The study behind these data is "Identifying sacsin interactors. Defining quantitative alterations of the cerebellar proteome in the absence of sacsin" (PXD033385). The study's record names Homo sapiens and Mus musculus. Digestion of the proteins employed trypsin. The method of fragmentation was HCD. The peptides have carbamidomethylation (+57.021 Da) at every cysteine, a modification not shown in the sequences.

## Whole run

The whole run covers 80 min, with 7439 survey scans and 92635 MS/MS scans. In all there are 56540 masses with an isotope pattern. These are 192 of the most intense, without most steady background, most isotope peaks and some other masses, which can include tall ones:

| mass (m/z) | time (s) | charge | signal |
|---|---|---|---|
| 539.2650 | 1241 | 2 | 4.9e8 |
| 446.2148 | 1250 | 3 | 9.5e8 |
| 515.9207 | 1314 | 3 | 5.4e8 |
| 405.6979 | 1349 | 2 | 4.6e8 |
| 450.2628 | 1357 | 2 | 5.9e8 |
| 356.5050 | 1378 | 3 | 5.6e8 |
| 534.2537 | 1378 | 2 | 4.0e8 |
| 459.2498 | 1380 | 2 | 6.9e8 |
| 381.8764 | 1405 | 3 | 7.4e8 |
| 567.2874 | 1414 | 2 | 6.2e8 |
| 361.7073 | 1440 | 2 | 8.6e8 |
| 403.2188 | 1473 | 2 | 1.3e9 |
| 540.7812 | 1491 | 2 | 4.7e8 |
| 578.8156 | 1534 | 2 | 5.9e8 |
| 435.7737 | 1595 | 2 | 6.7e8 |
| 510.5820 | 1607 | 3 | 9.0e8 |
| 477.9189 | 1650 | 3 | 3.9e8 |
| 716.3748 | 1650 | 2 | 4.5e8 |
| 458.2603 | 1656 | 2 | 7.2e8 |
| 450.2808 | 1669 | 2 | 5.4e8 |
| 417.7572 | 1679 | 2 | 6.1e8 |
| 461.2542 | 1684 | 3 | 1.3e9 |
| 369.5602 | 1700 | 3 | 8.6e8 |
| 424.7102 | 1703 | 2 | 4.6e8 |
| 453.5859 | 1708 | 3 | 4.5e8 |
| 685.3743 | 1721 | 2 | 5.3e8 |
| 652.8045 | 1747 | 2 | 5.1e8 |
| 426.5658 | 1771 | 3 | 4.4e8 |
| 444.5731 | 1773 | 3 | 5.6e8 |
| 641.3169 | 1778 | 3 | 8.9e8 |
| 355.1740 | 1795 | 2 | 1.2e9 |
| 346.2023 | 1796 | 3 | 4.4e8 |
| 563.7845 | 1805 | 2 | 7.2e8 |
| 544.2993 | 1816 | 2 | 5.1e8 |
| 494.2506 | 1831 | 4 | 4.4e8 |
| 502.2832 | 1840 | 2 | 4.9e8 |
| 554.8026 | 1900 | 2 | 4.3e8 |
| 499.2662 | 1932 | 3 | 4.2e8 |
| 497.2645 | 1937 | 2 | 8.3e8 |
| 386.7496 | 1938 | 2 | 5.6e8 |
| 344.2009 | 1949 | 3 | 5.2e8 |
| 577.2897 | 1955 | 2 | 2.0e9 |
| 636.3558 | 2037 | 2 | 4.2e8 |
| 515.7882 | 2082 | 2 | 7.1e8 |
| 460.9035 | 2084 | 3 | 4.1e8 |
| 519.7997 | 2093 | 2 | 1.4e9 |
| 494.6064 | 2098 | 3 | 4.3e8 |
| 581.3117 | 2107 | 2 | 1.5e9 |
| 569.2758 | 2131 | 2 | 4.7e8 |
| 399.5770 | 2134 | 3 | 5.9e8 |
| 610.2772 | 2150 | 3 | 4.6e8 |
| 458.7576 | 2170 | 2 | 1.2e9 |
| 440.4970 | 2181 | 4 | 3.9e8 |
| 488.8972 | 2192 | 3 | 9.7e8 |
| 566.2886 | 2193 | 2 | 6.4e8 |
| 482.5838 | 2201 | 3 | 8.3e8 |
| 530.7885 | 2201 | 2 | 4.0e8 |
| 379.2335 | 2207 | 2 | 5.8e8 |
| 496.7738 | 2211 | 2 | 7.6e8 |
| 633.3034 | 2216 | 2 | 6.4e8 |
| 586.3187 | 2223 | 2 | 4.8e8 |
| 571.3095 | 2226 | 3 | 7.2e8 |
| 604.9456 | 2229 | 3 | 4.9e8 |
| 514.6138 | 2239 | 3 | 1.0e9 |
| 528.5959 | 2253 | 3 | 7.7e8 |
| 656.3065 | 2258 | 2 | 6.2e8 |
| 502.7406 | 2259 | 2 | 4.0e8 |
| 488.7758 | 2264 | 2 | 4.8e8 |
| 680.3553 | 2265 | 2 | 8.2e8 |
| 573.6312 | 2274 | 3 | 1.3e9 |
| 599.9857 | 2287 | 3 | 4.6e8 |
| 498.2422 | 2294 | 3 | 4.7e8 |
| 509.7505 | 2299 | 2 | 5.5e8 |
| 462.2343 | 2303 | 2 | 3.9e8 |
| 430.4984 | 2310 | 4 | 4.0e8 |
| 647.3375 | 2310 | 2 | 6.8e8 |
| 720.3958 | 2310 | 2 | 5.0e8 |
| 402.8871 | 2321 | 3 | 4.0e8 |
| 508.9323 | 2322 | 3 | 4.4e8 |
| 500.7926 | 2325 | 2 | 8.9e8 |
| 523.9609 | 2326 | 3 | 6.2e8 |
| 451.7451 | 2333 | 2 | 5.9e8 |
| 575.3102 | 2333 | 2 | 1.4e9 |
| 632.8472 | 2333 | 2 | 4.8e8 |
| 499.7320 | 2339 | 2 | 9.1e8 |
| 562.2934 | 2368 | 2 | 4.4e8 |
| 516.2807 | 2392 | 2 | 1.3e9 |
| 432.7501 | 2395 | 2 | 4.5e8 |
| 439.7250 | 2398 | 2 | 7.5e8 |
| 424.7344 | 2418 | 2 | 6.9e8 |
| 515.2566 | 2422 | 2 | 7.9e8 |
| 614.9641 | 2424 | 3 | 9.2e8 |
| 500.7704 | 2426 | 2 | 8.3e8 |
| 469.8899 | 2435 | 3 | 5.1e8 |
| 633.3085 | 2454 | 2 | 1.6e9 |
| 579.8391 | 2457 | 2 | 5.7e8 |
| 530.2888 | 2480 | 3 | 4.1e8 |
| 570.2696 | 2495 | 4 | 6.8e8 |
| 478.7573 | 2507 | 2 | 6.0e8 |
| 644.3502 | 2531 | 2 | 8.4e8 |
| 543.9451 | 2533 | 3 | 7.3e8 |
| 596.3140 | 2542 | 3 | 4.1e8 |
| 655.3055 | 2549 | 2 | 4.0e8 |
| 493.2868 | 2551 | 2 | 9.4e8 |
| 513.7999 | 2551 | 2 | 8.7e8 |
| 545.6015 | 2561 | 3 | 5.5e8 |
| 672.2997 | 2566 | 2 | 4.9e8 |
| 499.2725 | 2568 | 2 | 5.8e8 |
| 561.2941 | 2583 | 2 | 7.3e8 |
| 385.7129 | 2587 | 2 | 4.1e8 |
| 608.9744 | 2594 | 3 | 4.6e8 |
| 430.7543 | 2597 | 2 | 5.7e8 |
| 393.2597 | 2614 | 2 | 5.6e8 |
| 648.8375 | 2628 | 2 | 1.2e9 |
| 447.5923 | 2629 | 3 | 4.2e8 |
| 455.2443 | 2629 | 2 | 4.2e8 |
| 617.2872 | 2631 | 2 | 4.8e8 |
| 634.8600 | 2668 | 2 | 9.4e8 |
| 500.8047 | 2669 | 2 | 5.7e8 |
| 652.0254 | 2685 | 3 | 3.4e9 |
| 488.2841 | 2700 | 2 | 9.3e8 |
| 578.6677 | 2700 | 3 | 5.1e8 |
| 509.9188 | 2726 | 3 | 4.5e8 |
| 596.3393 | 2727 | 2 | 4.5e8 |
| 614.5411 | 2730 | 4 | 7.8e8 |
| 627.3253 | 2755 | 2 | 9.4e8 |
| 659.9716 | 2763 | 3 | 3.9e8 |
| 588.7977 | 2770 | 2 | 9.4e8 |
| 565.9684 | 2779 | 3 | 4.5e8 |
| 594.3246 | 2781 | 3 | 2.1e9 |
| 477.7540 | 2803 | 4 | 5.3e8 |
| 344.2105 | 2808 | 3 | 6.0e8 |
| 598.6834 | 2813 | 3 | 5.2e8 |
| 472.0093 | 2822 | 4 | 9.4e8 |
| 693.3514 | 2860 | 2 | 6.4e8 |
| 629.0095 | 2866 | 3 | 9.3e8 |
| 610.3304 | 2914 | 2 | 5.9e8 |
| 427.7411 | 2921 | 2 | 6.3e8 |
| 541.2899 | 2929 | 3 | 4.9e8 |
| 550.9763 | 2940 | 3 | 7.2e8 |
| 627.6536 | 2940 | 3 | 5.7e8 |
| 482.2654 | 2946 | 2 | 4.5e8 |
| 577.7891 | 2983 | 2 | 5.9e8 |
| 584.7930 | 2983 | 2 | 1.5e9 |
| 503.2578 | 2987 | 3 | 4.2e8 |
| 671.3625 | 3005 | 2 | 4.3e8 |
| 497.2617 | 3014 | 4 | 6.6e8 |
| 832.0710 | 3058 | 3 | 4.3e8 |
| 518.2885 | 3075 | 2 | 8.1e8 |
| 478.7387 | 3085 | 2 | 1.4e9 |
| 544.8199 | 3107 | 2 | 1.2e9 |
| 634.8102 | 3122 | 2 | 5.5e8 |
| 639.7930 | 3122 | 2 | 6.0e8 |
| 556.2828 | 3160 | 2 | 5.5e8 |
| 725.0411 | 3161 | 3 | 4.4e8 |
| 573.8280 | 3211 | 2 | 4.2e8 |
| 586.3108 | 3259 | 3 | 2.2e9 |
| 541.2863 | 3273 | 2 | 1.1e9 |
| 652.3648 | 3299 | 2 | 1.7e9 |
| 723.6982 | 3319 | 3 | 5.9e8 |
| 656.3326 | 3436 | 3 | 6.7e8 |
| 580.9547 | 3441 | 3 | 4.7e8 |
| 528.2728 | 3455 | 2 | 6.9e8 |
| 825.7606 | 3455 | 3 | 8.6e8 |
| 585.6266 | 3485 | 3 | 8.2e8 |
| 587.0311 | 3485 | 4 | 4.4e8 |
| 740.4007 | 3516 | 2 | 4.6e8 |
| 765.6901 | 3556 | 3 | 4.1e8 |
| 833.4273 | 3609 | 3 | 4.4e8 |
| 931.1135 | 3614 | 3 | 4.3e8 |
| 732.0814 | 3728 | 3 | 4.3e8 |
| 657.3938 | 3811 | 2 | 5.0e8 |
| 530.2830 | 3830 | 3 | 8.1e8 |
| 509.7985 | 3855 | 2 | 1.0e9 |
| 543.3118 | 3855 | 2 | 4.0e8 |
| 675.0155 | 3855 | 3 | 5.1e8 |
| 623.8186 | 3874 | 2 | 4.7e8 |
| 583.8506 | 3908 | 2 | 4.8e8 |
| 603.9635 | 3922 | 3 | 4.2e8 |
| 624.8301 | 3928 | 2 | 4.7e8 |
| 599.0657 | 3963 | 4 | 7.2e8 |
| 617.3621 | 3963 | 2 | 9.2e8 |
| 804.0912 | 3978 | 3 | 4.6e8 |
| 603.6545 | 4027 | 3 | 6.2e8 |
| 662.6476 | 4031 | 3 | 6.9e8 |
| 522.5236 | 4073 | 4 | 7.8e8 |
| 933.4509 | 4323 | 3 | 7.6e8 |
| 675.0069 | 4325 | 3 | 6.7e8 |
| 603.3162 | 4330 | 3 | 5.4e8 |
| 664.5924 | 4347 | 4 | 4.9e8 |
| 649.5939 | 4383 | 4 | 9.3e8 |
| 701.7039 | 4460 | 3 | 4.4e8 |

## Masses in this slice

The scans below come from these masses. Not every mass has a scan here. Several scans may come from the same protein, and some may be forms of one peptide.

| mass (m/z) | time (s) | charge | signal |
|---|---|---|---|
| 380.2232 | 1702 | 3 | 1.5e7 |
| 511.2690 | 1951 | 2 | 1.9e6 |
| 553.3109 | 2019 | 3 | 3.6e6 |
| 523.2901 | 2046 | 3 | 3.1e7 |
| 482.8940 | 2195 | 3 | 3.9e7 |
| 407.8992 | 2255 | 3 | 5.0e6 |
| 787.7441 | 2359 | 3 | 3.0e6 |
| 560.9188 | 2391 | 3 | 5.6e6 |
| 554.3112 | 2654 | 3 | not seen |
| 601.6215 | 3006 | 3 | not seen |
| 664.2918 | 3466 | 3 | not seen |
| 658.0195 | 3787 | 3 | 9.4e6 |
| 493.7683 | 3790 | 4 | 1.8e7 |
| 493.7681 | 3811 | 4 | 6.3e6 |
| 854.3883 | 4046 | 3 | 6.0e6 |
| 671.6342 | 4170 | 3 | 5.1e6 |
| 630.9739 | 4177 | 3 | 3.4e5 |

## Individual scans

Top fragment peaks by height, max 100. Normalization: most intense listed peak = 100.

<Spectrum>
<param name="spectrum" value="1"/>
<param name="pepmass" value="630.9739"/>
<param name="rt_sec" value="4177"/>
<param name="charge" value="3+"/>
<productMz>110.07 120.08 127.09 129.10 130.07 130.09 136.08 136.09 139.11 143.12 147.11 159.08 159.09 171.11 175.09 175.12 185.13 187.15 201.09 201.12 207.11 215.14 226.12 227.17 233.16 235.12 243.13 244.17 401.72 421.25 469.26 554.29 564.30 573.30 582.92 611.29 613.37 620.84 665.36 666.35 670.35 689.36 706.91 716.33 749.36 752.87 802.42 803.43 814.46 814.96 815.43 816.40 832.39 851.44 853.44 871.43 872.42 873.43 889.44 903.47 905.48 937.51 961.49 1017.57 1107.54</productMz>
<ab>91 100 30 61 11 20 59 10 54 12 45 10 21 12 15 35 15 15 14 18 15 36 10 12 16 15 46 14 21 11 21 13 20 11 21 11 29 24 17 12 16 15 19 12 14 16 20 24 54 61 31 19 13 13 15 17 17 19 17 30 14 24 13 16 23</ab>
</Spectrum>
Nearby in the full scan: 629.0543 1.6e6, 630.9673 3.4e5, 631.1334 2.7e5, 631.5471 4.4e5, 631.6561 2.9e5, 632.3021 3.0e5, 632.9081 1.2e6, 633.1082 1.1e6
Peptide: unassigned

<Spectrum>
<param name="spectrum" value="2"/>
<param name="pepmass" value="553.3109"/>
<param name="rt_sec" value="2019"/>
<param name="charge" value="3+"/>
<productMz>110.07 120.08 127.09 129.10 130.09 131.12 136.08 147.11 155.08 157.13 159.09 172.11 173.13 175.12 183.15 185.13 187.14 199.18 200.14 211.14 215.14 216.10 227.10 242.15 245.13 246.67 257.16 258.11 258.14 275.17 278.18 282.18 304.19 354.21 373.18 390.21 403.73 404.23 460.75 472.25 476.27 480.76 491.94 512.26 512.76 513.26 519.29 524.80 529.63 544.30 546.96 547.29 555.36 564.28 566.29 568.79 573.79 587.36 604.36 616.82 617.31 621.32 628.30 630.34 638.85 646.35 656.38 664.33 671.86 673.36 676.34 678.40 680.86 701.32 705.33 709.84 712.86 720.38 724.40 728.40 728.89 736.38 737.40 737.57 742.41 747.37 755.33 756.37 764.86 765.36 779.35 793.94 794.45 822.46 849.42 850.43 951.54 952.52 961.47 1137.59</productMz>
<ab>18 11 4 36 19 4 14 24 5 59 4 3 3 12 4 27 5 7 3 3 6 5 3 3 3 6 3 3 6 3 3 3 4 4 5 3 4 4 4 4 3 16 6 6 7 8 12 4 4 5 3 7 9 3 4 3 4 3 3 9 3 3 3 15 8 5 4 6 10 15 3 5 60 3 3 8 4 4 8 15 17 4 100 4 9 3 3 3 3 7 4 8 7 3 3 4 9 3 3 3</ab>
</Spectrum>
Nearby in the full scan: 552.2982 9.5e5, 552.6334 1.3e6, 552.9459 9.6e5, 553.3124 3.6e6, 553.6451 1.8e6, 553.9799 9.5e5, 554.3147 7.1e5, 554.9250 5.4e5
Peptide: ALLTLADGRRDESLK
Certainty: 0.99
From: Annexin A3 (Anxa3, O35639)
Peak assignments:
- 129.10: y1-H2O
- 130.09: y1-NH3
- 147.11: y1
- 157.13: a2
- 185.13: b2
- 187.14: LT-CO internal
- 215.14: LT internal
- 472.25: y8-NH3 2+
- 476.27: y4
- 480.76: y8 2+
- 491.94: y13 3+
- 529.63: y14 3+
- 573.79: y10 2+
- 630.34: y11 2+
- 671.86: y12-H2O 2+
- 680.86: y12 2+
- 728.40: y13-H2O 2+
- 728.89: y13-NH3 2+
- 737.40: y13 2+
- 793.94: y14 2+

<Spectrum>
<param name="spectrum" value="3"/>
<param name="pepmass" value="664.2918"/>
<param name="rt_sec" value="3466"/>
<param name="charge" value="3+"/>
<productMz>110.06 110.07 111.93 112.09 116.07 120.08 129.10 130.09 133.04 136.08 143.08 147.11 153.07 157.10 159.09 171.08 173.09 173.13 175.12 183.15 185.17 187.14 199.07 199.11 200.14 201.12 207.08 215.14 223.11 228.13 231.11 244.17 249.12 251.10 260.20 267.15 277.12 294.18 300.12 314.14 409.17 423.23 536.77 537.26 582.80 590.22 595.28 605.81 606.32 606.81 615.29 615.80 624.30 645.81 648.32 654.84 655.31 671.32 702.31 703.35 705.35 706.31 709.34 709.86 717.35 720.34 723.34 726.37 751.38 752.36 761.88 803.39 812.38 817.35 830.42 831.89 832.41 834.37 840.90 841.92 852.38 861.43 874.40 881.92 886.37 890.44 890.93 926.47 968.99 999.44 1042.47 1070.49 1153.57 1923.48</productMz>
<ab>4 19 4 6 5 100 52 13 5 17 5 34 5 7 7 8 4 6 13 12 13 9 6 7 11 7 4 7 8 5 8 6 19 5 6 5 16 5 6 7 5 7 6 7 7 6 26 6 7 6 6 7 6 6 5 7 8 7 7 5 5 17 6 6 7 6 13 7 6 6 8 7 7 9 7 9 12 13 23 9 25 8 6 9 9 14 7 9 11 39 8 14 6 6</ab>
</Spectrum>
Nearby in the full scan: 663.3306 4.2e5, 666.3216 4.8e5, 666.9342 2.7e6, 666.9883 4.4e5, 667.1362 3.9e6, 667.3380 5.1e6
Peptide: EFTDNINSAFEQGDFEK
Certainty: 0.99
From: Iron-sulfur cluster co-chaperone protein HscB (Hscb, Q8K3A0)
Peak assignments:
- 120.08: imm F
- 129.10: y1-H2O
- 130.09: y1-NH3
- 147.11: y1
- 249.12: a2
- 277.12: b2
- 423.23: y3
- 590.22: b5-NH3
- 595.28: y5
- 702.31: b6-H2O
- 706.31: y6-NH3
- 723.34: y6
- 817.35: b7-NH3
- 834.37: b7
- 852.38: y7
- 999.44: y8
- 1070.49: y9

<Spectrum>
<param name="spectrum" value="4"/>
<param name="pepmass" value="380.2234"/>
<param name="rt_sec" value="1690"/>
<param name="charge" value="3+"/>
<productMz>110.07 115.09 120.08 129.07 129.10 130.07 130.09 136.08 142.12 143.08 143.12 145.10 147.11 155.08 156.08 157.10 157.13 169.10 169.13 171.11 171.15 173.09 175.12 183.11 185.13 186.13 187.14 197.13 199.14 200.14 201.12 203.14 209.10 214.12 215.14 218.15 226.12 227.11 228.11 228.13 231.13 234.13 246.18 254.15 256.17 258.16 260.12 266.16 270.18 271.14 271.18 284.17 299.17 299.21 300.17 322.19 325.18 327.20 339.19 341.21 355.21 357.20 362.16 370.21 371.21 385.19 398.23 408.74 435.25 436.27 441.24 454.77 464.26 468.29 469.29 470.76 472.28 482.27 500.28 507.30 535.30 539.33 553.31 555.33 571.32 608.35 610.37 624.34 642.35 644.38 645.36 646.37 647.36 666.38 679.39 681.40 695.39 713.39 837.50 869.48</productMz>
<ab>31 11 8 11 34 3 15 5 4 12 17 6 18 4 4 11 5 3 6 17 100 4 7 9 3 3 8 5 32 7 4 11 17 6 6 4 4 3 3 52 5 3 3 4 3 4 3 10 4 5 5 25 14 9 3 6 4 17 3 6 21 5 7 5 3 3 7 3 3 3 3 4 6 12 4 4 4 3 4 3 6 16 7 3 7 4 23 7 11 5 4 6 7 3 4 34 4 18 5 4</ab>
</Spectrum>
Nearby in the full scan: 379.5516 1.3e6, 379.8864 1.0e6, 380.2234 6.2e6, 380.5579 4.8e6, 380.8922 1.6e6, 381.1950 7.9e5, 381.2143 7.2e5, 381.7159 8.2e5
Peptide: unidentified

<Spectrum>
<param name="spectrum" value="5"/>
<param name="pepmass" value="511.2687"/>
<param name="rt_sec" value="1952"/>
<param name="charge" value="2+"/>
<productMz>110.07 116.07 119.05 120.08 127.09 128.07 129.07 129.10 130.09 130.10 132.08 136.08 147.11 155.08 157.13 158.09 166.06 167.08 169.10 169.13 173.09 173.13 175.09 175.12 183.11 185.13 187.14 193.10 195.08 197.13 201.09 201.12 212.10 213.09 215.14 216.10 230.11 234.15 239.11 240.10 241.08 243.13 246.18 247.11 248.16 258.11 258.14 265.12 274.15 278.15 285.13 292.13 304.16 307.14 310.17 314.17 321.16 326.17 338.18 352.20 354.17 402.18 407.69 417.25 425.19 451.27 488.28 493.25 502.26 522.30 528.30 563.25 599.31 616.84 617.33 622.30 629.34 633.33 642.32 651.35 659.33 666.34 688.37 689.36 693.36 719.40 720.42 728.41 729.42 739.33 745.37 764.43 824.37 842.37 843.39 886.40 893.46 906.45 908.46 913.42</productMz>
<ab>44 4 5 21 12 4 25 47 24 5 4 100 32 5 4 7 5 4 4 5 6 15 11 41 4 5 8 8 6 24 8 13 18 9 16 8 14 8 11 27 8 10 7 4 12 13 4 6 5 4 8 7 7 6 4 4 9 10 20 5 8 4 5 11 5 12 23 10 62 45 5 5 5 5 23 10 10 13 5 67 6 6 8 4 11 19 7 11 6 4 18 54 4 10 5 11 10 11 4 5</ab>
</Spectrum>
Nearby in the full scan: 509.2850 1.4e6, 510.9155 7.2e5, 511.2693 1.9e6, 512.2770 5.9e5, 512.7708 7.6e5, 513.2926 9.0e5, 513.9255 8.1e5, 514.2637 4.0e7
Peptide: QEIEALYR
Certainty: 0.99
From: Serine/threonine-protein kinase WNK2 (Wnk2, Q3UH66)
Peak assignments:
- 136.08: imm Y
- 158.09: y1-NH3
- 175.12: y1
- 230.11: a2
- 240.10: b2-H2O
- 241.08: b2-NH3
- 258.11: b2
- 314.17: IEA internal
- 321.16: y2-NH3
- 326.17: y5 2+
- 338.18: y2
- 354.17: b3-NH3
- 451.27: y3
- 502.26: p-H2O 2+
- 522.30: y4
- 633.33: y5-H2O
- 651.35: y5
- 666.34: b6-H2O
- 764.43: y6

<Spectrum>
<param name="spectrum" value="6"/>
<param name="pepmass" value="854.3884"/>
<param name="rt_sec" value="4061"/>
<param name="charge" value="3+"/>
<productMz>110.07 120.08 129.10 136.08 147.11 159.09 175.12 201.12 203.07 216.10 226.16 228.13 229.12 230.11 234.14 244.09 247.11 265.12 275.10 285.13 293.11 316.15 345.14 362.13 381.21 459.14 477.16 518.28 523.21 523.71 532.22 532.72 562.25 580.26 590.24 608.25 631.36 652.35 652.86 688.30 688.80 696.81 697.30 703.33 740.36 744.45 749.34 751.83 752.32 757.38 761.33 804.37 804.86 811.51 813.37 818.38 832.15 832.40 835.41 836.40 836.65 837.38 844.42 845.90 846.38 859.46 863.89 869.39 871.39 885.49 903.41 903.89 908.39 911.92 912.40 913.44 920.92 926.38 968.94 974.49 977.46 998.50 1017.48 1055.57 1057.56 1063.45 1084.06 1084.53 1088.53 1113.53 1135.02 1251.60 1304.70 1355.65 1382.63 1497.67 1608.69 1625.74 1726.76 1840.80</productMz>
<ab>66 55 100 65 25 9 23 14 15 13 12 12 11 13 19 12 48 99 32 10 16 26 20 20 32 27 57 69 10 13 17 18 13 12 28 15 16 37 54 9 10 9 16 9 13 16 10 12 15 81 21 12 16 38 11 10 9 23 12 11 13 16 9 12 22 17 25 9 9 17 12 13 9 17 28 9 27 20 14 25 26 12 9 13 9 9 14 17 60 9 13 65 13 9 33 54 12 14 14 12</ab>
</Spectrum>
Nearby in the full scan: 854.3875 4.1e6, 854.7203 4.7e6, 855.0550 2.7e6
Peptide: EYSDLLNTQDMYNDDLIHFSK
Certainty: 0.99
From: Amyloid-beta A4 precursor protein-binding family A member 1 (Apba1, B2RUJ5)
Peak assignments:
- 110.07: imm H
- 120.08: imm F
- 129.10: y1-H2O
- 136.08: imm Y
- 147.11: y1
- 201.12: DL-CO internal
- 203.07: SD internal
- 216.10: NT internal
- 228.13: LN internal
- 229.12: DL internal
- 230.11: TQ internal
- 234.14: y2
- 244.09: QD internal
- 265.12: a2
- 275.10: b2-H2O
- 285.13: HF internal
- 293.11: b2
- 316.15: SDL internal
- 345.14: TQD internal
- 362.13: b3-H2O
- 381.21: y3
- 477.16: b4-H2O
- 518.28: y4
- 580.26: a5
- 590.24: b5-H2O
- 608.25: b5
- 631.36: y5
- 703.33: b6-H2O
- 744.45: y6
- 749.34: y12 2+
- 804.37: y13-H2O 2+
- 804.86: y13-NH3 2+
- 813.37: y13 2+
- 859.46: y7
- 863.89: y14 2+
- 911.92: y15-H2O 2+
- 912.40: y15-NH3 2+
- 920.92: y15 2+
- 968.94: y16-NH3 2+
- 974.49: y8
- 977.46: y16 2+
- 1088.53: y9
- 1135.02: y19 2+
- 1251.60: y10
- 1382.63: y11
- 1497.67: y12
- 1608.69: y13-NH3
- 1625.74: y13
- 1726.76: y14
- 1840.80: y15

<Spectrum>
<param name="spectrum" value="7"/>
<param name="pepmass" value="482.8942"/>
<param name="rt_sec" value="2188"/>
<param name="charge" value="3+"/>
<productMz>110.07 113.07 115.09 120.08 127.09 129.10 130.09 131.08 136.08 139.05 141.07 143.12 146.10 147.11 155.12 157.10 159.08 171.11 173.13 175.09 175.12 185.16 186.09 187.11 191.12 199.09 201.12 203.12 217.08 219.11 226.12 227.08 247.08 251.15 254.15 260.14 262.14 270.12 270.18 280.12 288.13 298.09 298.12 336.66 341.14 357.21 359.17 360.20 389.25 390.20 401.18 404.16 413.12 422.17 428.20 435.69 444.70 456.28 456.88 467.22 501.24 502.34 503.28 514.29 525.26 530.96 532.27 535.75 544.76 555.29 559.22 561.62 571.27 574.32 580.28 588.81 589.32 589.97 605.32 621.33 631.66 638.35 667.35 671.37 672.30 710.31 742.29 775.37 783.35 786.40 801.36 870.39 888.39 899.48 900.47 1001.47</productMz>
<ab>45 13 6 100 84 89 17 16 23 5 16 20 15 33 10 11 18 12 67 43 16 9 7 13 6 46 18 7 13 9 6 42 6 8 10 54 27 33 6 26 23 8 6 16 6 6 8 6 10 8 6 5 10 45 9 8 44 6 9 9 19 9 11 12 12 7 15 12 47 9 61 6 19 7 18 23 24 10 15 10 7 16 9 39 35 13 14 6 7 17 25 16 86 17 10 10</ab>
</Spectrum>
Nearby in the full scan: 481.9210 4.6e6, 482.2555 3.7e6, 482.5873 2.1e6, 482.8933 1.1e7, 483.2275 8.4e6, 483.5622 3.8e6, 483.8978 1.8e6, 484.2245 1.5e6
Peptide: GT[Dehydrated]FASLSELHCDK
Certainty: 0.55
Alternatives: GTFAS[Dehydrated]LSELHCDK, probability 0.15; other, probability 0.30
From: Hemoglobin subunit beta-1 (Hbb-b1, P02088) (or a close relative), if the peptide is right
Peak assignments (top candidate):
- 110.07: imm H
- 113.07: a2
- 120.08: imm F
- 129.10: y1-H2O
- 130.09: y1-NH3
- 131.08: AS-CO internal
- 141.07: b2
- 147.11: y1
- 159.08: AS internal
- 173.13: SL-CO internal
- 191.12: FA-CO internal
- 201.12: SL internal
- 217.08: SE internal
- 219.11: FA internal
- 251.15: LH internal
- 260.14: a3
- 262.14: y2
- 270.12: b3-H2O
- 280.12: y4 2+
- 288.13: b3
- 336.66: y5 2+
- 359.17: b4
- 401.18: y6 2+
- 404.16: y3-H2O
- 413.12: HCD internal
- 422.17: y3
- 428.20: b5-H2O
- 435.69: y7-H2O 2+
- 444.70: y7 2+
- 467.22: SELH internal
- 501.24: y8 2+
- 535.75: y9-H2O 2+
- 544.76: y9 2+
- 559.22: y4
- 571.27: y10-H2O 2+
- 580.28: y10 2+
- 775.37: b8
- 783.35: y6-H2O
- 801.36: y6
- 870.39: y7-H2O
- 888.39: y7
- 1001.47: y8

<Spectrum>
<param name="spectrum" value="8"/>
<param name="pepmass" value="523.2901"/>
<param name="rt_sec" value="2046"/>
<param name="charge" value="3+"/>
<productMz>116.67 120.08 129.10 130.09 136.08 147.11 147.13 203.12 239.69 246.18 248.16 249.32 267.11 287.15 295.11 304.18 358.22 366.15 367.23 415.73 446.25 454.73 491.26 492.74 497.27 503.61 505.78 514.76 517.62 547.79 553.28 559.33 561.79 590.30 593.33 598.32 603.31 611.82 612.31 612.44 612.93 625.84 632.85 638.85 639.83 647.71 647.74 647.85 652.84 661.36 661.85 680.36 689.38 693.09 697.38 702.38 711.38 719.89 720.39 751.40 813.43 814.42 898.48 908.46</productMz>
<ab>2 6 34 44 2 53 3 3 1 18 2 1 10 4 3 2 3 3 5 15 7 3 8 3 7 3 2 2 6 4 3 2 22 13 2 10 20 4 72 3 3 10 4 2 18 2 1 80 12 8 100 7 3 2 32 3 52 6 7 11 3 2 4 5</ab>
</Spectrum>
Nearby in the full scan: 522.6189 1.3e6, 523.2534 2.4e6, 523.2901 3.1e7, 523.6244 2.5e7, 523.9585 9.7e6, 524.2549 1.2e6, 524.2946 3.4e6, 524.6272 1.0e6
Peptide: FRAALRDYETVVK
Certainty: 0.99
From: Serine/threonine-protein phosphatase 5 (Ppp5c, Q60676)
Peak assignments:
- 120.08: imm F
- 129.10: y1-H2O
- 130.09: y1-NH3
- 136.08: imm Y
- 147.11: y1
- 246.18: y2
- 287.15: b2-NH3
- 304.18: b2
- 358.22: b6 2+
- 415.73: b7 2+
- 446.25: b4
- 497.27: b8 2+
- 517.62: p-NH3 3+
- 553.28: b9-NH3 2+
- 559.33: b5
- 561.79: b9 2+
- 603.31: b10-H2O 2+
- 612.31: b10 2+
- 632.85: y11 2+
- 652.84: b11-H2O 2+
- 661.85: b11 2+
- 702.38: b12-H2O 2+
- 711.38: b12 2+
- 720.39: y6-H2O
- 813.43: b7-NH3
Likely interfering peptide: M[Oxidation]FASFPTTK, 2+, precursor 523.25. Ions: y2 248.16, b2 295.11, b3 366.15, y5 593.33, y6 680.36, y7 751.40

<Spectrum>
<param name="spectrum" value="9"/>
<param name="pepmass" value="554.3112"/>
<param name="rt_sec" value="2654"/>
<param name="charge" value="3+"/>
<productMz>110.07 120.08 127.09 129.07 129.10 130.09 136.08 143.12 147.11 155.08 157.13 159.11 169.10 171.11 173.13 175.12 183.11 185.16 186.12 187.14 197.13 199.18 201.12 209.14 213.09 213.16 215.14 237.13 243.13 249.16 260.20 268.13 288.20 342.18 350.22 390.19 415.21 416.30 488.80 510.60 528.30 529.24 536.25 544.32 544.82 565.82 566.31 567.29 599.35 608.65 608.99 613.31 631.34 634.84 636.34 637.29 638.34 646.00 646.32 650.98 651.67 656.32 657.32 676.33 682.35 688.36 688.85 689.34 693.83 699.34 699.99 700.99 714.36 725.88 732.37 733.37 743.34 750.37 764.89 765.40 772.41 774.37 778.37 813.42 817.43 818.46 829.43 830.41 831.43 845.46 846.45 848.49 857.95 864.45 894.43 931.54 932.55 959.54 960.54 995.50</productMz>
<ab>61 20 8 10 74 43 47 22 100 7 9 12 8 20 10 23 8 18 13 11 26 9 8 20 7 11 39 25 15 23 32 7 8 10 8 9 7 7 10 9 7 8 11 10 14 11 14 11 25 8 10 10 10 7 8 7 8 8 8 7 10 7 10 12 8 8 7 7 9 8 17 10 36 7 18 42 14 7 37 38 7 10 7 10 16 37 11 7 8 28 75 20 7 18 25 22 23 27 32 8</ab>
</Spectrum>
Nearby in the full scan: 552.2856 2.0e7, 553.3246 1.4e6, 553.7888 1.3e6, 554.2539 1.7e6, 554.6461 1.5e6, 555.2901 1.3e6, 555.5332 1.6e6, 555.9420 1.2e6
Peptide: IVHILSNAVGEIHMK
Certainty: 0.65
Alternatives: other, probability 0.35
From: Amyloid-beta A4 precursor protein-binding family A member 1 (Apba1, B2RUJ5), if the peptide is right
Peak assignments:
- 110.07: imm H
- 129.10: y1-H2O
- 130.09: y1-NH3
- 147.11: y1
- 185.16: a2
- 213.16: b2
- 350.22: b3
- 415.21: y3
- 528.30: y4
- 714.36: y6
- 813.42: y7
- 848.49: b8

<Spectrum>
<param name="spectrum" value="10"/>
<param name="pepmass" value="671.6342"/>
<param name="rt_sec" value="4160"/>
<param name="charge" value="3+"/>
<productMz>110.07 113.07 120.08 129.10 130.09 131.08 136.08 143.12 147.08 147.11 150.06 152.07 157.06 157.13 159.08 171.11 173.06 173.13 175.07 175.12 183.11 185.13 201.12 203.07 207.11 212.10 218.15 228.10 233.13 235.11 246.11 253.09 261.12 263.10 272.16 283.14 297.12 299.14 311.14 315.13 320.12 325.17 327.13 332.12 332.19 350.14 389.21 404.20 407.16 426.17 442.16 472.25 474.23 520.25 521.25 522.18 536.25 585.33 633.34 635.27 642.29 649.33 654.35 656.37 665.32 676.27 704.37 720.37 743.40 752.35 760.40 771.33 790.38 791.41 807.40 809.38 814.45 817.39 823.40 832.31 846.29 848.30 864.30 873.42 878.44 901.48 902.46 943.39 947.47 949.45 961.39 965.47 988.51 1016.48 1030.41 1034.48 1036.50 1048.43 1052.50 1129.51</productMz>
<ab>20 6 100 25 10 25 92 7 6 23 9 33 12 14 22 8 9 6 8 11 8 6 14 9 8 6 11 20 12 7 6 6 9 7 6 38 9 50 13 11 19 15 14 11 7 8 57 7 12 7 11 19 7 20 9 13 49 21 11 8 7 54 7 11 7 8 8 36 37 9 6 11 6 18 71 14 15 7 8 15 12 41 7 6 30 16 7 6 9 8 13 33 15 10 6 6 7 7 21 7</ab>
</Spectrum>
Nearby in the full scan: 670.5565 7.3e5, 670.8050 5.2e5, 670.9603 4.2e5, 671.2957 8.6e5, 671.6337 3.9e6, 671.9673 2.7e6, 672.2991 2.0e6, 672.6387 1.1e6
Peptide: unassigned

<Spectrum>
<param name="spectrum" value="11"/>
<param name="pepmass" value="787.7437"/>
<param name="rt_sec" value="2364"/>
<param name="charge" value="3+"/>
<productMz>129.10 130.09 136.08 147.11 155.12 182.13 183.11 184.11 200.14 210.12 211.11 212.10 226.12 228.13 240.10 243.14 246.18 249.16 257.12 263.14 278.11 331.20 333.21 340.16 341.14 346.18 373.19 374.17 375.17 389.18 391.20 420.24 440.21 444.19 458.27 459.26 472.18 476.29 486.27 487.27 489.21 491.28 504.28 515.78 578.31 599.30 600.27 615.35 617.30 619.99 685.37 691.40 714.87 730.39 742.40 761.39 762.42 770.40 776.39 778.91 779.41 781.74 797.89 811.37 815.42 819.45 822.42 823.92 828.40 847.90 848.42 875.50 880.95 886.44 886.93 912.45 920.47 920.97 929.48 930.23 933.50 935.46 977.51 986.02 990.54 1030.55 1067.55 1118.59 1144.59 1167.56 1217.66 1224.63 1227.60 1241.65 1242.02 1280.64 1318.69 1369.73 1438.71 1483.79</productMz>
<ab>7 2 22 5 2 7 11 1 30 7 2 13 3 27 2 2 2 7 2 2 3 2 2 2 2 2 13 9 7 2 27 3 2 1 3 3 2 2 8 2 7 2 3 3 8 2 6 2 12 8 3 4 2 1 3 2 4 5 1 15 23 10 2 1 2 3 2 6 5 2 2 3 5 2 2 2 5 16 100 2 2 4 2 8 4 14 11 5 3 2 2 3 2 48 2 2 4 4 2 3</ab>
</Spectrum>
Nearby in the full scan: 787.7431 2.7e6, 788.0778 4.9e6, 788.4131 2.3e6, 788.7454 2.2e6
Peptide: QVYIPNYNKPNPNQISASSVK
Certainty: 0.99
From: Metastasis-associated protein MTA1 (Mta1, Q8K4B0)
Peak assignments:
- 129.10: y1-H2O
- 130.09: y1-NH3
- 136.08: imm Y
- 147.11: y1
- 184.11: PN-CO internal
- 200.14: a2
- 210.12: b2-H2O
- 211.11: b2-NH3
- 212.10: PN internal
- 228.13: b2
- 243.14: NK internal
- 246.18: y2
- 263.14: VY internal
- 278.11: NY internal
- 333.21: y3
- 340.16: PNQ internal
- 373.19: b3-H2O
- 374.17: b3-NH3
- 375.17: PNY internal
- 391.20: b3
- 420.24: y4
- 476.29: a4
- 486.27: b4-H2O
- 489.21: PNYN internal
- 491.28: y5
- 504.28: b4
- 515.78: y10 2+
- 578.31: y6
- 617.30: PNYNK internal
- 685.37: y13 2+
- 691.40: y7
- 714.87: b12 2+
- 742.40: y14 2+
- 781.74: p-H2O 3+
- 815.42: y15-NH3 2+
- 819.45: y8
- 823.92: y15 2+
- 880.95: y16 2+
- 920.47: y17-H2O 2+
- 920.97: y17-NH3 2+
- 929.48: y17 2+
- 933.50: y9
- 977.51: y18-NH3 2+
- 986.02: y18 2+
- 1030.55: y10
- 1067.55: y19 2+
- 1144.59: y11
- 1241.65: y12
- 1369.73: y13
- 1483.79: y14

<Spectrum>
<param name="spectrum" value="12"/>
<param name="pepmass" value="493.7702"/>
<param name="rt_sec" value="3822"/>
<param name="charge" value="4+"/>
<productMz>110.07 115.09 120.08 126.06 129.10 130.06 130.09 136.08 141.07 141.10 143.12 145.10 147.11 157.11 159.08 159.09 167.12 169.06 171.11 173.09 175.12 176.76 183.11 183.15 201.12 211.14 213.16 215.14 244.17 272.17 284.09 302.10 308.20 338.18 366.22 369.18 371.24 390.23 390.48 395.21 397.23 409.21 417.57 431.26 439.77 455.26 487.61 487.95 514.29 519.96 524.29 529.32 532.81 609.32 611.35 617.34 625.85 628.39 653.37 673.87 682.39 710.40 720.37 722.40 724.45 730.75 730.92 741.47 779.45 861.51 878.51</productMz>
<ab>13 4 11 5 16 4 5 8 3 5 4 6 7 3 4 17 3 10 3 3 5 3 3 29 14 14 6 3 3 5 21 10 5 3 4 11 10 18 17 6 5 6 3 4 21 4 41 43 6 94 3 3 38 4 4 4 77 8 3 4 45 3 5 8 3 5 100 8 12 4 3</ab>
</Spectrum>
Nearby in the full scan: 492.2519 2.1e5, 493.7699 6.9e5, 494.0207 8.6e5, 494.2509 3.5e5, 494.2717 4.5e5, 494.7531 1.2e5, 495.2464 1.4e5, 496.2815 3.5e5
Peptide: EGDLPPLWWHIVTRPR
Certainty: 0.99
From: NADH dehydrogenase [ubiquinone] 1 beta subcomplex subunit 9 (Ndufb9, Q9CQJ8)
Peak assignments:
- 110.07: imm H
- 157.11: y1-H2O
- 159.08: a2
- 159.09: imm W
- 169.06: b2-H2O
- 175.12: y1
- 183.11: VT-H2O internal
- 183.15: LP-CO internal
- 201.12: VT internal
- 211.14: LP internal
- 213.16: IV internal
- 272.17: y2
- 284.09: b3-H2O
- 302.10: b3
- 308.20: LPP internal
- 371.24: y6 2+
- 397.23: PLW internal
- 417.57: y9 3+
- 431.26: y7-NH3 2+
- 439.77: y7 2+
- 455.26: y10 3+
- 487.61: y11 3+
- 487.95: y11 3+ 13C
- 519.96: y12 3+
- 524.29: y8-NH3 2+
- 529.32: y4
- 532.81: y8 2+
- 617.34: y9-NH3 2+
- 625.85: y9 2+
- 628.39: y5
- 673.87: y10-NH3 2+
- 682.39: y10 2+
- 722.40: y11-NH3 2+
- 724.45: y6-NH3
- 730.92: y11 2+
- 741.47: y6
- 779.45: y12 2+
- 861.51: y7-NH3

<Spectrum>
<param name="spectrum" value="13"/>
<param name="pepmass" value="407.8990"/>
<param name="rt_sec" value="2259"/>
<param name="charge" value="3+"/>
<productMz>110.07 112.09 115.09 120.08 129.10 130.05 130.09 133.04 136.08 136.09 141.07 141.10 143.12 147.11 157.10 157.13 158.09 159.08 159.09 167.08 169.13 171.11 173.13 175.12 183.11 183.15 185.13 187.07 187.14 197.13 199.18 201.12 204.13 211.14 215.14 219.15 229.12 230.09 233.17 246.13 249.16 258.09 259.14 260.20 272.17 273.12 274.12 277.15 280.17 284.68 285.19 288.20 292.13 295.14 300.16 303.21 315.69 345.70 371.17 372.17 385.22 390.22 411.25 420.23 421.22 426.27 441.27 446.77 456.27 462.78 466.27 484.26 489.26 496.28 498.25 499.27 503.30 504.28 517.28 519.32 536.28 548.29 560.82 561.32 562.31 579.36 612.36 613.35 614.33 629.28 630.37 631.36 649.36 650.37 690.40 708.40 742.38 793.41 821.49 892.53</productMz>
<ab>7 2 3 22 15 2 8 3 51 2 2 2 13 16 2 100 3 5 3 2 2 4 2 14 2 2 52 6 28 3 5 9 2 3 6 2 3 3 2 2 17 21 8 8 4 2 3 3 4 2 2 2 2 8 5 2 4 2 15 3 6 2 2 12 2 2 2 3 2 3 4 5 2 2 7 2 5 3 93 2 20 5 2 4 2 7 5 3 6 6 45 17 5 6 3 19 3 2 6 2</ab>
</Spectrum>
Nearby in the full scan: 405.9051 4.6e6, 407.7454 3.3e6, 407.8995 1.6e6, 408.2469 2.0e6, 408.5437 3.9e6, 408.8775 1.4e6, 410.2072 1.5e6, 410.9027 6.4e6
Peptide: TLDAIELYRK
Certainty: 0.99
From: WD repeat-containing protein 35 (Wdr35, Q8BND3)
Peak assignments:
- 112.09: imm R-NH3
- 129.10: y1-H2O
- 130.09: y1-NH3
- 136.08: imm Y
- 147.11: y1
- 187.14: a2
- 197.13: b2-H2O
- 215.14: b2
- 303.21: y2
- 345.70: y5-H2O 2+
- 411.25: y6 2+
- 446.77: y7 2+
- 466.27: y3
- 496.28: b5-H2O
- 504.28: y8 2+
- 560.82: y9 2+
- 579.36: y4
- 690.40: y5-H2O
- 708.40: y5
- 821.49: y6
- 892.53: y7

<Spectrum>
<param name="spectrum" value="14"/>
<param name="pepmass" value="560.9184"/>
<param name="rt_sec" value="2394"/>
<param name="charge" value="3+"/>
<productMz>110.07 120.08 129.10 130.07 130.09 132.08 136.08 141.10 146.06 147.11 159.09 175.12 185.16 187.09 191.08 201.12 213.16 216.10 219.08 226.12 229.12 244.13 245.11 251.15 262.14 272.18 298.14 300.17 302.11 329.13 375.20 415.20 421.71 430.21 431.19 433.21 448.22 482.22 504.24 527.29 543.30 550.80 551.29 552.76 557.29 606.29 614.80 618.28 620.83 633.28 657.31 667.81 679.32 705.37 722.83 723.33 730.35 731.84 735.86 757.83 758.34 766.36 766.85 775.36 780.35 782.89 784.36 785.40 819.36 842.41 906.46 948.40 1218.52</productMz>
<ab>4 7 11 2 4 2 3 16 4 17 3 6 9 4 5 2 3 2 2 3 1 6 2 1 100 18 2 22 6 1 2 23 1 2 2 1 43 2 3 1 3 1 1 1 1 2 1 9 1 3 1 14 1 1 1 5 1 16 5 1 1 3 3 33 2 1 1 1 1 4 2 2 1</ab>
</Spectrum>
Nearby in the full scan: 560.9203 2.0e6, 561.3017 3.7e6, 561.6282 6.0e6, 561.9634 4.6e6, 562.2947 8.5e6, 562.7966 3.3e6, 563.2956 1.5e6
Peptide: MSQVMREWEEAER
Certainty: 0.99
From: Amyloid-beta precursor protein (App, P12023)
Peak assignments:
- 159.09: imm W
- 175.12: y1
- 191.08: a2
- 219.08: b2
- 329.13: b3-H2O
- 375.20: y3
- 504.24: y4
- 552.76: y8 2+
- 618.28: y9 2+
- 633.28: y5
- 667.81: y10 2+
- 722.83: y11-H2O 2+
- 723.33: y11-NH3 2+
- 731.84: y11 2+
- 766.85: y12-NH3 2+
- 775.36: y12 2+
- 819.36: y6
- 948.40: y7
- 1218.52: y9-NH3

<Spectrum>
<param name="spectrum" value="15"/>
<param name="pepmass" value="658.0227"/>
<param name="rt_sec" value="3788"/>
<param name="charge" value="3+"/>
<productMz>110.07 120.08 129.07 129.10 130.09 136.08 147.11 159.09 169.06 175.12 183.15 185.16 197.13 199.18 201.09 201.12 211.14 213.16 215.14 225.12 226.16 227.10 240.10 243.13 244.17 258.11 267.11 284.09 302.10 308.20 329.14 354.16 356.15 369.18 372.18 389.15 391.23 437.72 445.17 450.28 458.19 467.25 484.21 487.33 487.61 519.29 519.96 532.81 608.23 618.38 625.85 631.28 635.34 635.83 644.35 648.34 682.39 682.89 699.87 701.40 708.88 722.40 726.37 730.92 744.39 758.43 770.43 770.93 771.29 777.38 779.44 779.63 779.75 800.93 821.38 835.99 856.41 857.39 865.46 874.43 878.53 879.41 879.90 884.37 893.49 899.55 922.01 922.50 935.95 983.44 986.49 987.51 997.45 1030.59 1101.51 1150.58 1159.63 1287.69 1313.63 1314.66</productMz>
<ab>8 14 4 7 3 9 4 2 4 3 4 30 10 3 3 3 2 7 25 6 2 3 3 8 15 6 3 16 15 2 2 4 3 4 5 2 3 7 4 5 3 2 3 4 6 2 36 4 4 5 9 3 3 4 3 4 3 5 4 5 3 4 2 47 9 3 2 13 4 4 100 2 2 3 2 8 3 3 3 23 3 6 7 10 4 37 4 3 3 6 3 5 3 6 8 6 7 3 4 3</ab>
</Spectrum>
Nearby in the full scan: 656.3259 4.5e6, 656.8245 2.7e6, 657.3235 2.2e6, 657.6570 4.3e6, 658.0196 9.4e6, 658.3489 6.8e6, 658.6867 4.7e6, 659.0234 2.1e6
Same neutral mass as scan 12, in a different charge state. The peaks in common include scan 12's b3, y1, y8 2+, y9 2+, y10 2+, y11 2+ and y12 2+.
Peptide: EGDLPPLWWHIVTRPR
Certainty: 0.99
From: NADH dehydrogenase [ubiquinone] 1 beta subcomplex subunit 9 (Ndufb9, Q9CQJ8)
Peak assignments:
- 110.07: imm H
- 159.09: imm W
- 169.06: b2-H2O
- 175.12: y1
- 284.09: b3-H2O
- 302.10: b3
- 308.20: LPP internal
- 532.81: y8 2+
- 625.85: y9 2+
- 682.39: y10 2+
- 682.89: y10 2+ 13C
- 722.40: y11-NH3 2+
- 730.92: y11 2+
- 770.43: y12-H2O 2+
- 770.93: y12-NH3 2+
- 779.44: y12 2+
- 835.99: y13 2+
- 878.53: y7
- 893.49: y14 2+
- 922.01: y15 2+
Likely interfering peptide: EIEIAEQEMPALMALRK, 3+, precursor 658.01. Ions: y1 147.11, b2 243.13, b3 372.18, y4 487.33, y5 618.38, y8 899.55, y9 1030.59, y10 1159.63, y11 1287.69

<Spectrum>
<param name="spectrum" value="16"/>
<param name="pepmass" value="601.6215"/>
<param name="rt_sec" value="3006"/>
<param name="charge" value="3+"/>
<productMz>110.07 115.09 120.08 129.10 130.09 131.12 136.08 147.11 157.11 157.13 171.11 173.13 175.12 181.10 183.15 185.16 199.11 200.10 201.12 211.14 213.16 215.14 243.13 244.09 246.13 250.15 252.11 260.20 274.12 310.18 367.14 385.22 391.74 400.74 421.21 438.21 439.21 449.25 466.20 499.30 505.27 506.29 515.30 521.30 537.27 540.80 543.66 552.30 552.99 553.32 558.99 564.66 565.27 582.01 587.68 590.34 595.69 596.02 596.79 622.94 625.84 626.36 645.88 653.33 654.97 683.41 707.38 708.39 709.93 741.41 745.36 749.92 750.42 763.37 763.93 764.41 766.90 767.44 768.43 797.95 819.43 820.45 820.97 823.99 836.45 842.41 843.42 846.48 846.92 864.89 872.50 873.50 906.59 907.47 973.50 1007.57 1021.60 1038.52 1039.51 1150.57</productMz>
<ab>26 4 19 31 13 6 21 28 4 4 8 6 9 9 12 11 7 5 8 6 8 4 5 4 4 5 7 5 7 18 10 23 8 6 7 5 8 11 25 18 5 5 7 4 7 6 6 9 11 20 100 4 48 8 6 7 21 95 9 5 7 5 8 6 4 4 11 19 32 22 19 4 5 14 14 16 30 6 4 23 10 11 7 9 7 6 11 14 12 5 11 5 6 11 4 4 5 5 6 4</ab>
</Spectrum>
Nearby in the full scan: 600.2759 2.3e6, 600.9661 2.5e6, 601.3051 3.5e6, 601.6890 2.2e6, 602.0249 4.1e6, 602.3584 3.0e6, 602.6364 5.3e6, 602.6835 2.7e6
Peptide: LCNRDPEPGGATEKMK
Certainty: 0.55
Alternatives: other, probability 0.45
From: Cardiac-enriched FHL2-interacting protein (CEFIP, Q711Q0, Homo sapiens), if the peptide is right
Peak assignments:
- 129.10: y1-H2O
- 130.09: y1-NH3
- 147.11: y1
- 246.13: a2
- 274.12: b2
- 707.38: y6
- 763.37: b14 2+
- 764.41: y7

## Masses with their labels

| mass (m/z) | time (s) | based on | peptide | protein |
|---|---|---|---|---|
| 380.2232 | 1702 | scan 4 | not assigned | - |
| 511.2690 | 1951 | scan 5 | QEIEALYR | Wnk2 |
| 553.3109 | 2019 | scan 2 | ALLTLADGRRDESLK | Anxa3 |
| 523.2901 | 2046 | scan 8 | FRAALRDYETVVK | Ppp5c |
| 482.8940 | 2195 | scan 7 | GT[Dehydrated]FASLSELHCDK (uncertain) | Hbb-b1 (or a close relative), if the peptide is right |
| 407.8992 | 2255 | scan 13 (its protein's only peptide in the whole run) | TLDAIELYRK | Wdr35 (rests on one peptide) |
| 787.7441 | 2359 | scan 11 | QVYIPNYNKPNPNQISASSVK | Mta1 |
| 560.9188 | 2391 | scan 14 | MSQVMREWEEAER | App |
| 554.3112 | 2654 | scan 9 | IVHILSNAVGEIHMK (uncertain) | Apba1, if the peptide is right |
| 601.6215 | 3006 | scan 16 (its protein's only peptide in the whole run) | LCNRDPEPGGATEKMK (uncertain) | CEFIP, if the peptide is right (rests on one peptide) |
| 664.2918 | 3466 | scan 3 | EFTDNINSAFEQGDFEK | Hscb |
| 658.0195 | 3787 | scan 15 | EGDLPPLWWHIVTRPR | Ndufb9 |
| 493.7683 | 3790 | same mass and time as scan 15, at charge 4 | EGDLPPLWWHIVTRPR | Ndufb9 |
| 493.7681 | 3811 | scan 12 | EGDLPPLWWHIVTRPR | Ndufb9 |
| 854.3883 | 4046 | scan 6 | EYSDLLNTQDMYNDDLIHFSK | Apba1 |
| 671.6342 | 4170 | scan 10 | not assigned | - |
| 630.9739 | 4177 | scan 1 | not assigned | - |